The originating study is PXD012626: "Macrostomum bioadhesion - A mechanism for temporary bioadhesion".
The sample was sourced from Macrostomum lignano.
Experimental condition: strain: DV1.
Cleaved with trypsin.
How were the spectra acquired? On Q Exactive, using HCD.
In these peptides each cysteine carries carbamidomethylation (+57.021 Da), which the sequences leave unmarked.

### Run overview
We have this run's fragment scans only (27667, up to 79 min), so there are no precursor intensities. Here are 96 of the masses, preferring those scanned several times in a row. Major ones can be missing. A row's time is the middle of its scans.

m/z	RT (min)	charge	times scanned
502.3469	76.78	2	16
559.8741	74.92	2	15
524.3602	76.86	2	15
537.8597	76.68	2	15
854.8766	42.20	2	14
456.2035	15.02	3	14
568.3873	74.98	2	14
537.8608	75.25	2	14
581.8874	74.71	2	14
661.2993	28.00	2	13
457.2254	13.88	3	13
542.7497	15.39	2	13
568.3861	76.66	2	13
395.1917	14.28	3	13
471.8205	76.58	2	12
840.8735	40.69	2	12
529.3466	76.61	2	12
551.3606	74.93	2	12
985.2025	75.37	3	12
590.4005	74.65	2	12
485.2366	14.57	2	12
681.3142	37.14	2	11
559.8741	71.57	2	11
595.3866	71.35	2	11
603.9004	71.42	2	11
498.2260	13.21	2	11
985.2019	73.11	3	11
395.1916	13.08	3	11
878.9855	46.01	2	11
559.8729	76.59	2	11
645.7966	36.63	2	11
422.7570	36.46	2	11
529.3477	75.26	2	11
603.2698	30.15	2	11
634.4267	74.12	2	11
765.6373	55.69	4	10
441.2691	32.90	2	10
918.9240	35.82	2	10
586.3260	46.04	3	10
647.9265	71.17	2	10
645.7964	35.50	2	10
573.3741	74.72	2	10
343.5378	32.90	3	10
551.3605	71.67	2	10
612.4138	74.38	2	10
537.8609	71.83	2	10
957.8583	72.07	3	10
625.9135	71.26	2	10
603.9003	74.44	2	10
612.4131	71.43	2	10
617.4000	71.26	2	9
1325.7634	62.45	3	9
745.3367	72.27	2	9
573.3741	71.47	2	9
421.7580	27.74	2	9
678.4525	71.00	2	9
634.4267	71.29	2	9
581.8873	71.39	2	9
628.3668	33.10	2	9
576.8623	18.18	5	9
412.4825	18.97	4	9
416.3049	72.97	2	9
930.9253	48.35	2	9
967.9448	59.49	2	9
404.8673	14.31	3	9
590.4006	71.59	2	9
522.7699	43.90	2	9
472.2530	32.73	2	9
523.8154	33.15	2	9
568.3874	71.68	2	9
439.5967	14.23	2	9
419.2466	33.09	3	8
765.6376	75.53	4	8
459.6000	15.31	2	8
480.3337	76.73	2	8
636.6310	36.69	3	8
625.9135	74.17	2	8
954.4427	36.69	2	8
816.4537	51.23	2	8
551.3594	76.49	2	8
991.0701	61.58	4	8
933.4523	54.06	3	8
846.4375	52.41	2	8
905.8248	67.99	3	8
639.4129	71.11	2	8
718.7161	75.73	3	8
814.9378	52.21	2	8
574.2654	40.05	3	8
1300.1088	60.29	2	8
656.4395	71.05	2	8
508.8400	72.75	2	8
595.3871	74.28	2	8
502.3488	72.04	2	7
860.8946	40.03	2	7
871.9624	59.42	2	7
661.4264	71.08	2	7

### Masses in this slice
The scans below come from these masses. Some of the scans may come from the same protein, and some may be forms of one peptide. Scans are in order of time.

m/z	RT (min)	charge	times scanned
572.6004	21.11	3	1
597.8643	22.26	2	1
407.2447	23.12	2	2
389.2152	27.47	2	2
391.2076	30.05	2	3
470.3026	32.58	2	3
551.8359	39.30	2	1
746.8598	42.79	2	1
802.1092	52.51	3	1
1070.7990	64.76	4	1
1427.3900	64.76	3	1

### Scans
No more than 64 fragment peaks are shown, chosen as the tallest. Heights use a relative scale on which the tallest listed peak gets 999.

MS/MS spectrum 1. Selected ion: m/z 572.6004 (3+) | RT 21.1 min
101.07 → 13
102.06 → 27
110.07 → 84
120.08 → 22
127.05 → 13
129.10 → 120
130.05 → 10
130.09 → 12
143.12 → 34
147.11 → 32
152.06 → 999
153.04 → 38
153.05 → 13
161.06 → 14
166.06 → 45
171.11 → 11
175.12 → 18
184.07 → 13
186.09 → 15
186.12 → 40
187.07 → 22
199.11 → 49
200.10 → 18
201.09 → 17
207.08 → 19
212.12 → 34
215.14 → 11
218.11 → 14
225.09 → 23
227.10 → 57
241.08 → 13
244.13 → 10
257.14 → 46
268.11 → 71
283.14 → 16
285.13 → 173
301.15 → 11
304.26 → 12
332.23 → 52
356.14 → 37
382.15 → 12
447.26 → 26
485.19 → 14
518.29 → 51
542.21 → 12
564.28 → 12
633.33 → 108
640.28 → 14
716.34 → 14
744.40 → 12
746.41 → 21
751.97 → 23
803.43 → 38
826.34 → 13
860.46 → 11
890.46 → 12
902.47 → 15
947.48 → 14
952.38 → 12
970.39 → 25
Best candidate: FHPEEEGSGLDADGKK
P(correct): 99%
Source protein: Phosphoglycerate kinase (BOX15_Mlig006091g1, A0A267EWT1)
Peak assignments:
m/z 147.11: y1
m/z 332.23: y3
m/z 447.26: y4
m/z 518.29: y5
m/z 633.33: y6
m/z 746.41: y7
m/z 803.43: y8
m/z 890.46: y9
m/z 947.48: y10
m/z 716.34: y14^2
m/z 285.13: b2
m/z 640.28: b5
m/z 826.34: b7
m/z 970.39: b9
m/z 129.10: y1-H2O
m/z 130.09: y1-NH3
m/z 952.38: b9-H2O
m/z 257.14: a2
m/z 301.15: internal DGK
m/z 356.14: internal PEE
m/z 485.19: internal PEEE
m/z 542.21: internal PEEEG
m/z 102.06: immonium E
m/z 110.07: immonium H
m/z 120.08: immonium F

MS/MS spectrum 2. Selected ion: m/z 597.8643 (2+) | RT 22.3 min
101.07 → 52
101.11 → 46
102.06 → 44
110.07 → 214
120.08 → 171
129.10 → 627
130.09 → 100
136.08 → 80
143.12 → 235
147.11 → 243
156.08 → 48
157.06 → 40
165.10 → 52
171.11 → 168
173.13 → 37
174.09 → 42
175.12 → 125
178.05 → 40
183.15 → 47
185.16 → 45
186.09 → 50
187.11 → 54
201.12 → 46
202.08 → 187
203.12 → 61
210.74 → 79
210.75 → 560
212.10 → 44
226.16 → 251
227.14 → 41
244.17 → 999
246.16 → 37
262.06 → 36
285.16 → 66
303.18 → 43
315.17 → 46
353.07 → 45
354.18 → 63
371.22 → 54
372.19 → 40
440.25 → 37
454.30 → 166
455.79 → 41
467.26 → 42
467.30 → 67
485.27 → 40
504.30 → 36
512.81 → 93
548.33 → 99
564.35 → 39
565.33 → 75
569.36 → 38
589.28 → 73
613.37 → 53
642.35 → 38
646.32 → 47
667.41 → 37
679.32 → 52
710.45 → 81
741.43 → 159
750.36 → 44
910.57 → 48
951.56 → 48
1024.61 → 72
Best candidate: VANSLKQPLPK
P(correct): 99%
Source protein: Uncharacterized protein (BOX15_Mlig001664g2, A0A267EXY0)
Peak assignments:
m/z 147.11: y1
m/z 244.17: y2
m/z 454.30: y4
m/z 710.45: y6
m/z 910.57: y8
m/z 455.79: y8^2
m/z 1024.61: y9
m/z 512.81: y9^2
m/z 548.33: y10^2
m/z 171.11: b2
m/z 285.16: b3
m/z 372.19: b4
m/z 485.27: b5
m/z 613.37: b6
m/z 741.43: b7
m/z 371.22: b7^2
m/z 951.56: b9
m/z 129.10: y1-H2O
m/z 130.09: y1-NH3
m/z 226.16: y2-H2O
m/z 227.14: y2-NH3
m/z 565.33: y5-NH3
m/z 504.30: y9-NH3^2
m/z 354.18: b4-H2O
m/z 467.26: b5-H2O
m/z 143.12: a2
m/z 173.13: internal SL-CO
m/z 174.09: internal NS-CO
m/z 186.09: internal AN
m/z 201.12: internal SL
m/z 202.08: internal NS
m/z 315.17: internal NSL
m/z 467.30: internal LKQP
m/z 101.07: immonium Q
m/z 101.11: immonium K

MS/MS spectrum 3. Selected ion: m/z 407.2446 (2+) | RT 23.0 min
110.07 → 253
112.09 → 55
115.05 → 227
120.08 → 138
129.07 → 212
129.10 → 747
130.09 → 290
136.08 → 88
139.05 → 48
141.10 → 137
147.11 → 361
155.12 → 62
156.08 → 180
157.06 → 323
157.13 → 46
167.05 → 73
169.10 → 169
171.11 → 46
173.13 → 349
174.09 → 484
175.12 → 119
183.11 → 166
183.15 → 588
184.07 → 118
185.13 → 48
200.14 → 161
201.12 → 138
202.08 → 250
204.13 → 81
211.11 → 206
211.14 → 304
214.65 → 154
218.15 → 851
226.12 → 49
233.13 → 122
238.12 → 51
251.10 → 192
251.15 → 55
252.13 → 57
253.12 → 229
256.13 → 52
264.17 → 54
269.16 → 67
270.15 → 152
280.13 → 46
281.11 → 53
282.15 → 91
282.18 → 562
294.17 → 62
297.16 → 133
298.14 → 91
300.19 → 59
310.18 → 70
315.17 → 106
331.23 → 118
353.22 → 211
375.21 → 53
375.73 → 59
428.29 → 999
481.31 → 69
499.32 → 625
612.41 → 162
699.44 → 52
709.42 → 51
Best candidate: NSLAPIAK
P(correct): 99%
Source protein: Phosphoglycerate kinase (BOX15_Mlig006091g1, A0A267EWT1)
Peak assignments:
m/z 147.11: y1
m/z 218.15: y2
m/z 331.23: y3
m/z 428.29: y4
m/z 214.65: y4^2
m/z 499.32: y5
m/z 612.41: y6
m/z 699.44: y7
m/z 202.08: b2
m/z 315.17: b3
m/z 129.10: y1-H2O
m/z 130.09: y1-NH3
m/z 200.14: y2-H2O
m/z 201.12: y2-NH3
m/z 184.07: b2-H2O
m/z 297.16: b3-H2O
m/z 298.14: b3-NH3
m/z 174.09: a2
m/z 141.10: internal AP-CO
m/z 157.13: internal LA-CO
m/z 169.10: internal AP
m/z 183.15: internal PI-CO
m/z 185.13: internal LA
m/z 211.14: internal PI
m/z 282.18: internal LAP
m/z 353.22: internal APIA

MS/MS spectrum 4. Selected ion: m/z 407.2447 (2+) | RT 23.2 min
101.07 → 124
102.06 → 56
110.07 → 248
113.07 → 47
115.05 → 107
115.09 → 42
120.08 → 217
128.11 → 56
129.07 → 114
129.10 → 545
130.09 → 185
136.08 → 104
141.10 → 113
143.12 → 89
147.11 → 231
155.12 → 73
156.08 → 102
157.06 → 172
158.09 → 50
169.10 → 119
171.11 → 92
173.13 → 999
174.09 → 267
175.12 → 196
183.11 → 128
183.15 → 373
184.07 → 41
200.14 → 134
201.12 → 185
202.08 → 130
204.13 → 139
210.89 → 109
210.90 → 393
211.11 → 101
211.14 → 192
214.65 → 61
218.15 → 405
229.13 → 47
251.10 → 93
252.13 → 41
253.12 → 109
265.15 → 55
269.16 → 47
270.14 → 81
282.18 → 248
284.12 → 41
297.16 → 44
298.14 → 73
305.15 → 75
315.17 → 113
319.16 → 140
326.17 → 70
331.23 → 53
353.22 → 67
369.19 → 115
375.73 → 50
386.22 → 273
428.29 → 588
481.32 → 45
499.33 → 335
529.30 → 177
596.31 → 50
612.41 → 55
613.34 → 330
Same precursor as scan 3 and at about the same time. Recurring here: scan 3's b3, y1, y2, y3, y4, y4^2, y5 and y6.
Best candidate: NSLAPIAK
P(correct): 99%
Source protein: Phosphoglycerate kinase (BOX15_Mlig006091g1, A0A267EWT1)
Peak assignments:
m/z 147.11: y1
m/z 218.15: y2
m/z 331.23: y3
m/z 428.29: y4
m/z 214.65: y4^2
m/z 499.33: y5
m/z 612.41: y6
m/z 202.08: b2
m/z 315.17: b3
m/z 129.10: y1-H2O
m/z 130.09: y1-NH3
m/z 200.14: y2-H2O
m/z 201.12: y2-NH3
m/z 184.07: b2-H2O
m/z 297.16: b3-H2O
m/z 298.14: b3-NH3
m/z 174.09: a2
m/z 282.18: internal LAP
m/z 353.22: internal APIA

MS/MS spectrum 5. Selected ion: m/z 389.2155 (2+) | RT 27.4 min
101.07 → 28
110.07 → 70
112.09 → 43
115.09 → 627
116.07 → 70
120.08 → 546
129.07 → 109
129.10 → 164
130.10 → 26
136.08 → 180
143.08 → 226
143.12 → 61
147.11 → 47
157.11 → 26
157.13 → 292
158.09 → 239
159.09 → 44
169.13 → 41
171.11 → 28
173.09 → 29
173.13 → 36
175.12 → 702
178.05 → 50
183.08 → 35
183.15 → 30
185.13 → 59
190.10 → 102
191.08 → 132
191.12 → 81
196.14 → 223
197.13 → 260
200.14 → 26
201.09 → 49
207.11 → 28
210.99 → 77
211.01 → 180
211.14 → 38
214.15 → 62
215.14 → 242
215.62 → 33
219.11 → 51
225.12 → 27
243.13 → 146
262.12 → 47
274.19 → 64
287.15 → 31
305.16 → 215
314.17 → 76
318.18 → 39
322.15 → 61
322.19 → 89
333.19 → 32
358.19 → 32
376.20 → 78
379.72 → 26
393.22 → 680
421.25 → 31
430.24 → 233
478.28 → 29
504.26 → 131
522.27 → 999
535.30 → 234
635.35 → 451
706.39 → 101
Best candidate: AAIEAFR
P(correct): 99%
Source protein: Phosphoglycerate kinase (BOX15_Mlig006091g1, A0A267EWT1)
Peak assignments:
m/z 175.12: y1
m/z 322.19: y2
m/z 393.22: y3
m/z 522.27: y4
m/z 635.35: y5
m/z 318.18: y5^2
m/z 706.39: y6
m/z 143.08: b2
m/z 157.11: y1-H2O
m/z 158.09: y1-NH3
m/z 305.16: y2-NH3
m/z 376.20: y3-NH3
m/z 504.26: y4-H2O
m/z 115.09: a2
m/z 157.13: internal AI-CO
m/z 173.09: internal EA-CO
m/z 183.08: internal EA-H2O
m/z 185.13: internal AI
m/z 191.12: internal AF-CO
m/z 201.09: internal EA
m/z 215.14: internal IE-CO
m/z 219.11: internal AF
m/z 225.12: internal IE-H2O
m/z 243.13: internal IE
m/z 314.17: internal AIE
m/z 112.09: immonium R-NH3
m/z 120.08: immonium F

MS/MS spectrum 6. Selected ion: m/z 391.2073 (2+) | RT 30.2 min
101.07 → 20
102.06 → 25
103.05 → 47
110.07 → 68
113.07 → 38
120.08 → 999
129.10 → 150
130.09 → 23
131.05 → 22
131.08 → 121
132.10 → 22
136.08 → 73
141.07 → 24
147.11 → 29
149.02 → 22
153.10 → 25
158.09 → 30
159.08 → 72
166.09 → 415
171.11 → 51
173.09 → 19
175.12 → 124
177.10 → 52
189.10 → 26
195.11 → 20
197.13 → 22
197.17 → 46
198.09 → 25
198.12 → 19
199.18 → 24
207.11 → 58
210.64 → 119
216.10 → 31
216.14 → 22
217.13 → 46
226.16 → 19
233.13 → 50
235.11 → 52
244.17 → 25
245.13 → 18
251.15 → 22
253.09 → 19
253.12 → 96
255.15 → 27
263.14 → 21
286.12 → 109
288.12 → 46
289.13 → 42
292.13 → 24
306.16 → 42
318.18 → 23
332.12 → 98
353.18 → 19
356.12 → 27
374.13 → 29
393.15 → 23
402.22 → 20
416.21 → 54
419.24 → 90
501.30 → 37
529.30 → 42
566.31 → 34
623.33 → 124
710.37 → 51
Best candidate: ASGFLMR
P(correct): 90%
Source protein: Phosphoglycerate kinase (BOX15_Mlig006091g1, A0A267EWT1)
Peak assignments:
m/z 175.12: y1
m/z 306.16: y2
m/z 419.24: y3
m/z 566.31: y4
m/z 623.33: y5
m/z 710.37: y6
m/z 159.08: b2
m/z 216.10: b3
m/z 158.09: y1-NH3
m/z 289.13: y2-NH3
m/z 402.22: y3-NH3
m/z 141.07: b2-H2O
m/z 198.09: b3-H2O
m/z 131.08: a2
m/z 245.13: internal LM
m/z 292.13: internal SGF
m/z 318.18: internal GFL
m/z 120.08: immonium F

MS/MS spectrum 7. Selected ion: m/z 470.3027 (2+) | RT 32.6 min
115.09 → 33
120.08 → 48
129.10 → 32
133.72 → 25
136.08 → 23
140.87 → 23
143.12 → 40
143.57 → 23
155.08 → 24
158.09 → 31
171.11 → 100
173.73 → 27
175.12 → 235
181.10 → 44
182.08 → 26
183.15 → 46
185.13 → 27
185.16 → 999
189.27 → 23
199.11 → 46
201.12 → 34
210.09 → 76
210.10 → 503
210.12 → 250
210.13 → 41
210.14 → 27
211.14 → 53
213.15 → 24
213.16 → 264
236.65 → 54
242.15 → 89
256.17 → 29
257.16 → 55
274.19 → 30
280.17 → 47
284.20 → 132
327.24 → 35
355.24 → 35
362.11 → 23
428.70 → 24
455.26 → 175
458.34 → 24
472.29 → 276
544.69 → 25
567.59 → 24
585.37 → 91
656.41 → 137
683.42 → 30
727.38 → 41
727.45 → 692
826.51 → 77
Best candidate: IVAALPTVR
P(correct): 99%
Source protein: Phosphoglycerate kinase (BOX15_Mlig006091g1, A0A267EWT1)
Peak assignments:
m/z 175.12: y1
m/z 274.19: y2
m/z 472.29: y4
m/z 236.65: y4^2
m/z 585.37: y5
m/z 656.41: y6
m/z 727.45: y7
m/z 826.51: y8
m/z 213.16: b2
m/z 284.20: b3
m/z 355.24: b4
m/z 158.09: y1-NH3
m/z 257.16: y2-NH3
m/z 455.26: y4-NH3
m/z 185.16: a2
m/z 327.24: a4
m/z 143.12: internal VA-CO
m/z 171.11: internal VA
m/z 181.10: internal PT-H2O
m/z 183.15: internal LP-CO
m/z 185.13: internal AL
m/z 199.11: internal PT
m/z 201.12: internal TV
m/z 211.14: internal LP
m/z 242.15: internal VAA
m/z 256.17: internal AAL

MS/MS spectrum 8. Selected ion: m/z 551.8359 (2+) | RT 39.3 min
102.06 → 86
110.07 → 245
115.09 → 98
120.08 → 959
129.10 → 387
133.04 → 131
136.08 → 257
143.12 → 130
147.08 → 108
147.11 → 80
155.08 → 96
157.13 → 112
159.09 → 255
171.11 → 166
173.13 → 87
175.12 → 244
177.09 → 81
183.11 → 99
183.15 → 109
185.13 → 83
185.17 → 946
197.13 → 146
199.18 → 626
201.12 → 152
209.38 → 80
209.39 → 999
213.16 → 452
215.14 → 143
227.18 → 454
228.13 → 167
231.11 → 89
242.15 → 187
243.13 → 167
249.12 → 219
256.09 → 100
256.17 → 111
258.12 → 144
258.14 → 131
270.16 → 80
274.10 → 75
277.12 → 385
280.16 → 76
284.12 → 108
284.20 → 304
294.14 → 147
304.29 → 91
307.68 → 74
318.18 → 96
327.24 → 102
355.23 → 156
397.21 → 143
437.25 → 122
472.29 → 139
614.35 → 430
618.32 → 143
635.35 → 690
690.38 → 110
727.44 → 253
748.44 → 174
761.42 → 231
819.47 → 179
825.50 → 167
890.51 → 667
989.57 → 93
Compared with scan 7, the neutral mass is about 163.07 Da heavier. Recurring here: that scan's b2, b3 and b4. Shifted by that mass, divided by the ion's charge: that scan's y2 to 437.25 (y3 here), y4 to 635.35 (y5 here), y4^2 to 318.18 (y5^2 here), y5 to 748.44 (y6 here), y6 to 819.47 (y7 here).
Best candidate: IVAALPTVRY
P(correct): 99%
Source protein: Phosphoglycerate kinase (BOX15_Mlig006091g1, A0A267EWT1)
Peak assignments:
m/z 437.25: y3
m/z 635.35: y5
m/z 318.18: y5^2
m/z 748.44: y6
m/z 819.47: y7
m/z 890.51: y8
m/z 989.57: y9
m/z 213.16: b2
m/z 284.20: b3
m/z 355.23: b4
m/z 618.32: y5-NH3
m/z 185.17: a2
m/z 327.24: a4
m/z 242.15: internal VAA
m/z 256.17: internal AAL
m/z 136.08: immonium Y

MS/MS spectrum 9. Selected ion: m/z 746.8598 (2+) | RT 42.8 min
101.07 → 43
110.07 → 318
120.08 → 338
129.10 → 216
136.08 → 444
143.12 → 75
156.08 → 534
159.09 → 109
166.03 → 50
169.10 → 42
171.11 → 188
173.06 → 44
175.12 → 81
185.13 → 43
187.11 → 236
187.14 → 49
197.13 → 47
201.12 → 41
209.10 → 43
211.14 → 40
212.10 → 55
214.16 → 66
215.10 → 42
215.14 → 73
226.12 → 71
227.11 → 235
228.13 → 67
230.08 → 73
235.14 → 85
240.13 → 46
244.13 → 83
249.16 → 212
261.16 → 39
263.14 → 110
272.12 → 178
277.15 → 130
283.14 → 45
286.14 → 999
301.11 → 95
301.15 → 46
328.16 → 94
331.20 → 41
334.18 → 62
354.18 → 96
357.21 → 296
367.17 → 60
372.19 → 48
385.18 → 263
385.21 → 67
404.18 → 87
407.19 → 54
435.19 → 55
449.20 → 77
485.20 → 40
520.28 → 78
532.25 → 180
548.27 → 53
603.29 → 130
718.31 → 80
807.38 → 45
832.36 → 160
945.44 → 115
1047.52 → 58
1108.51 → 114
Best candidate: LGDVYINDAFGTAH
P(correct): 99%
Source protein: Phosphoglycerate kinase (BOX15_Mlig006091g1, A0A267EWT1)
Peak assignments:
m/z 156.08: y1
m/z 227.11: y2
m/z 328.16: y3
m/z 385.18: y4
m/z 532.25: y5
m/z 603.29: y6
m/z 718.31: y7
m/z 832.36: y8
m/z 945.44: y9
m/z 1108.51: y10
m/z 171.11: b2
m/z 286.14: b3
m/z 385.21: b4
m/z 548.27: b5
m/z 209.10: y2-H2O
m/z 367.17: y4-H2O
m/z 143.12: a2
m/z 357.21: a4
m/z 520.28: a5
m/z 173.06: internal GD
m/z 187.11: internal DV-CO
m/z 215.10: internal DV
m/z 228.13: internal IN
m/z 230.08: internal ND
m/z 235.14: internal VY-CO
m/z 249.16: internal YI-CO
m/z 263.14: internal VY
m/z 272.12: internal GDV
m/z 277.15: internal YI
m/z 301.11: internal NDA
m/z 435.19: internal GDVY
m/z 110.07: immonium H
m/z 120.08: immonium F
m/z 136.08: immonium Y

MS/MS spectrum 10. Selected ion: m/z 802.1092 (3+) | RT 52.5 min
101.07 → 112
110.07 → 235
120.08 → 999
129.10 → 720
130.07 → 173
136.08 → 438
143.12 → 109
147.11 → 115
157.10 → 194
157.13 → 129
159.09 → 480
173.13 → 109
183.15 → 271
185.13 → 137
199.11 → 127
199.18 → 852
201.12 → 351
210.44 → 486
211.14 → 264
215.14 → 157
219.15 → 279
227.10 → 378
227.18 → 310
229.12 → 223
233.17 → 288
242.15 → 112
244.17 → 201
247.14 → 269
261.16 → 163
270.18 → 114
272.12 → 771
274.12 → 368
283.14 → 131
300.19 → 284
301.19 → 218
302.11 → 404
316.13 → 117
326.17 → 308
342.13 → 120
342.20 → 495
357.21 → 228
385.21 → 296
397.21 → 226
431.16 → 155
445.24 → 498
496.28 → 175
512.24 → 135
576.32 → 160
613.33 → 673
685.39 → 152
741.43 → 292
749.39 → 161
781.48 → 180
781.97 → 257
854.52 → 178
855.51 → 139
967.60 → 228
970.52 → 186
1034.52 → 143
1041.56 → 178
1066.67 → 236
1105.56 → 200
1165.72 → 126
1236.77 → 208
Best candidate: LLDWEADPEVAVVLIKPAPGSGK
P(correct): 99%
Source protein: 3-hydroxyisobutyryl-CoA hydrolase, mitochondrial (BOX15_Mlig003085g2, A0A267E880)
Peak assignments:
m/z 147.11: y1
m/z 445.24: y5
m/z 613.33: y7
m/z 741.43: y8
m/z 854.52: y9
m/z 967.60: y10
m/z 1066.67: y11
m/z 1165.72: y12
m/z 1236.77: y13
m/z 781.48: y16^2
m/z 227.18: b2
m/z 342.20: b3
m/z 129.10: y1-H2O
m/z 199.18: a2
m/z 270.18: internal VAV
m/z 326.17: internal PEV
m/z 342.13: internal DPE
m/z 397.21: internal PEVA
m/z 431.16: internal DWE
m/z 496.28: internal PEVAV
m/z 159.09: immonium W
m/z 781.97: y16^2 M+1

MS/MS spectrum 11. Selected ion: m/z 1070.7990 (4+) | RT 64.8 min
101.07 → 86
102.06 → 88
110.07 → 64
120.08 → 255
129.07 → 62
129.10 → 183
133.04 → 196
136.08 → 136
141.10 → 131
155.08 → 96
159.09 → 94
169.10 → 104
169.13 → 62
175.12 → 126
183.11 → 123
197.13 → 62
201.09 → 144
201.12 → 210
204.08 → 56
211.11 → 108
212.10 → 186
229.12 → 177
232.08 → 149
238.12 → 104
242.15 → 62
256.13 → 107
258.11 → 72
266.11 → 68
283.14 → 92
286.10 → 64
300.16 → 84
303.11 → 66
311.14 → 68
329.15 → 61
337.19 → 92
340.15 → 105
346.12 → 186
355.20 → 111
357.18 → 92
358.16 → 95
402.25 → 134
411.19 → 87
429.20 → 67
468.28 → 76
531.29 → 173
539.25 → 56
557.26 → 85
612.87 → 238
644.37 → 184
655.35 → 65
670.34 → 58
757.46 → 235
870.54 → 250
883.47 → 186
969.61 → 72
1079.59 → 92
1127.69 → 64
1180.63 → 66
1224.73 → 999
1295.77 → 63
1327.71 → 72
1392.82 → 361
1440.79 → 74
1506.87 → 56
Best candidate: EVEAQLGRPVTFLTDCVGAEVEAACANPAPGTVILLENLR
P(correct): 99%
Source protein: Phosphoglycerate kinase (BOX15_Mlig006091g1, A0A267EWT1)
Peak assignments:
m/z 175.12: y1
m/z 402.25: y3
m/z 531.29: y4
m/z 644.37: y5
m/z 757.46: y6
m/z 870.54: y7
m/z 969.61: y8
m/z 1127.69: y10
m/z 1224.73: y11
m/z 612.87: y11^2
m/z 1295.77: y12
m/z 1392.82: y13
m/z 1506.87: y14
m/z 229.12: b2
m/z 358.16: b3
m/z 429.20: b4
m/z 557.26: b5
m/z 670.34: b6
m/z 883.47: b8
m/z 1079.59: b10
m/z 1180.63: b11
m/z 1327.71: b12
m/z 1440.79: b13
m/z 211.11: b2-H2O
m/z 340.15: b3-H2O
m/z 411.19: b4-H2O
m/z 539.25: b5-H2O
m/z 655.35: b12-H2O^2
m/z 102.06: a1
m/z 201.12: a2
m/z 129.07: internal GA
m/z 141.10: internal PA-CO
m/z 155.08: internal PG
m/z 169.10: internal PA
m/z 169.13: internal PV-CO
m/z 197.13: internal PV
m/z 201.09: internal EA
m/z 204.08: internal AC-CO
m/z 212.10: internal NP
m/z 232.08: internal AC
m/z 238.12: internal PGT-H2O
m/z 242.15: internal QL
m/z 256.13: internal PGT
m/z 258.11: internal GAE
m/z 283.14: internal ANP
m/z 300.16: internal VEA
m/z 303.11: internal AAC
m/z 311.14: internal EAQ-H2O
m/z 329.15: internal EAQ
m/z 346.12: internal CAN
m/z 355.20: internal PGTV
m/z 357.18: internal LEN
m/z 468.28: internal PGTVI
m/z 101.07: immonium Q
m/z 120.08: immonium F
m/z 133.04: immonium C(cam)

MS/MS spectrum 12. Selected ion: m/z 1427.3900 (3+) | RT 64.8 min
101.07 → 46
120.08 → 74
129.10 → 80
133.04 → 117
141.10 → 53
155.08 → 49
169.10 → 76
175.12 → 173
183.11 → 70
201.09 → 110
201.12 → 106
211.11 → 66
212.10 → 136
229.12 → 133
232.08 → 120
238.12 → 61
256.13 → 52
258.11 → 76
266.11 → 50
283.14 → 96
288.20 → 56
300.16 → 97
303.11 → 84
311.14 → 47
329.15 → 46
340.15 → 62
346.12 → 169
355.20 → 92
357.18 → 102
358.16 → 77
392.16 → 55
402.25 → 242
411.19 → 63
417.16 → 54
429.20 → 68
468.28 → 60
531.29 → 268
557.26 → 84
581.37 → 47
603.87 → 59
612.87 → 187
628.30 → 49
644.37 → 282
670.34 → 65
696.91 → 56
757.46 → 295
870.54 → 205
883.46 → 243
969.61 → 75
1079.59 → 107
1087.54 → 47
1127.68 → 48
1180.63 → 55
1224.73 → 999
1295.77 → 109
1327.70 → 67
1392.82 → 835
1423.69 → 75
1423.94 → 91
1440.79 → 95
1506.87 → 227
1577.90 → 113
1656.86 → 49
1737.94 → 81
The same neutral mass as scan 11, in a different charge state and at about the same time. Shared peaks include that scan's y7, y8, y10, y11, y11^2, y12, y13 and y14.
Best candidate: EVEAQLGRPVTFLTDCVGAEVEAACANPAPGTVILLENLR
P(correct): 99%
Source protein: Phosphoglycerate kinase (BOX15_Mlig006091g1, A0A267EWT1)
Peak assignments:
m/z 175.12: y1
m/z 288.20: y2
m/z 402.25: y3
m/z 531.29: y4
m/z 644.37: y5
m/z 757.46: y6
m/z 870.54: y7
m/z 969.61: y8
m/z 1127.68: y10
m/z 1224.73: y11
m/z 612.87: y11^2
m/z 1295.77: y12
m/z 1392.82: y13
m/z 696.91: y13^2
m/z 1506.87: y14
m/z 1577.90: y15
m/z 1737.94: y16
m/z 229.12: b2
m/z 358.16: b3
m/z 429.20: b4
m/z 557.26: b5
m/z 670.34: b6
m/z 883.46: b8
m/z 1079.59: b10
m/z 1180.63: b11
m/z 1327.70: b12
m/z 1440.79: b13
m/z 1656.86: b15
m/z 603.87: y11-H2O^2
m/z 211.11: b2-H2O
m/z 340.15: b3-H2O
m/z 411.19: b4-H2O
m/z 201.12: a2
m/z 141.10: internal PA-CO
m/z 155.08: internal PG
m/z 169.10: internal PA
m/z 201.09: internal EA
m/z 212.10: internal NP
m/z 232.08: internal AC
m/z 238.12: internal PGT-H2O
m/z 256.13: internal PGT
m/z 258.11: internal GAE
m/z 283.14: internal ANP
m/z 300.16: internal VEA
m/z 303.11: internal AAC
m/z 311.14: internal EAQ-H2O
m/z 329.15: internal EAQ
m/z 346.12: internal CAN
m/z 355.20: internal PGTV
m/z 357.18: internal LEN
m/z 417.16: internal ACAN
m/z 468.28: internal PGTVI
m/z 581.37: internal PGTVIL
m/z 101.07: immonium Q
m/z 120.08: immonium F
m/z 133.04: immonium C(cam)

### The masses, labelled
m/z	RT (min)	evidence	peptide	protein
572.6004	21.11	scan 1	FHPEEEGSGLDADGKK	Phosphoglycerate kinase (A0A267EWT1)
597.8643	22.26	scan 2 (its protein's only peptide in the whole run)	VANSLKQPLPK	Uncharacterized protein (A0A267EXY0) (rests on one peptide)
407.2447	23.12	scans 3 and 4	NSLAPIAK	Phosphoglycerate kinase (A0A267EWT1)
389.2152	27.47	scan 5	AAIEAFR	Phosphoglycerate kinase (A0A267EWT1)
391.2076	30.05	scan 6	ASGFLMR	Phosphoglycerate kinase (A0A267EWT1)
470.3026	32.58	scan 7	IVAALPTVR	Phosphoglycerate kinase (A0A267EWT1)
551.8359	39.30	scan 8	IVAALPTVRY	Phosphoglycerate kinase (A0A267EWT1)
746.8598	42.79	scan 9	LGDVYINDAFGTAH	Phosphoglycerate kinase (A0A267EWT1)
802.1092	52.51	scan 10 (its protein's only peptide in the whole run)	LLDWEADPEVAVVLIKPAPGSGK	3-hydroxyisobutyryl-CoA hydrolase, mitochondrial (A0A267E880) (rests on one peptide)
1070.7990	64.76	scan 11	EVEAQLGRPVTFLTDCVGAEVEAACANPAPGTVILLENLR	Phosphoglycerate kinase (A0A267EWT1)
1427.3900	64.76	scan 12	EVEAQLGRPVTFLTDCVGAEVEAACANPAPGTVILLENLR	Phosphoglycerate kinase (A0A267EWT1)

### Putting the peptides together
- Scans 1, 3, 4, 5, 6, 7, 8, 9, 11 and 12: 8 peptides of Phosphoglycerate kinase (BOX15_Mlig006091g1, A0A267EWT1). These scans cover residues 39-48, 74-137, 143-149, 155-168 and 183-189 of its 417 residues.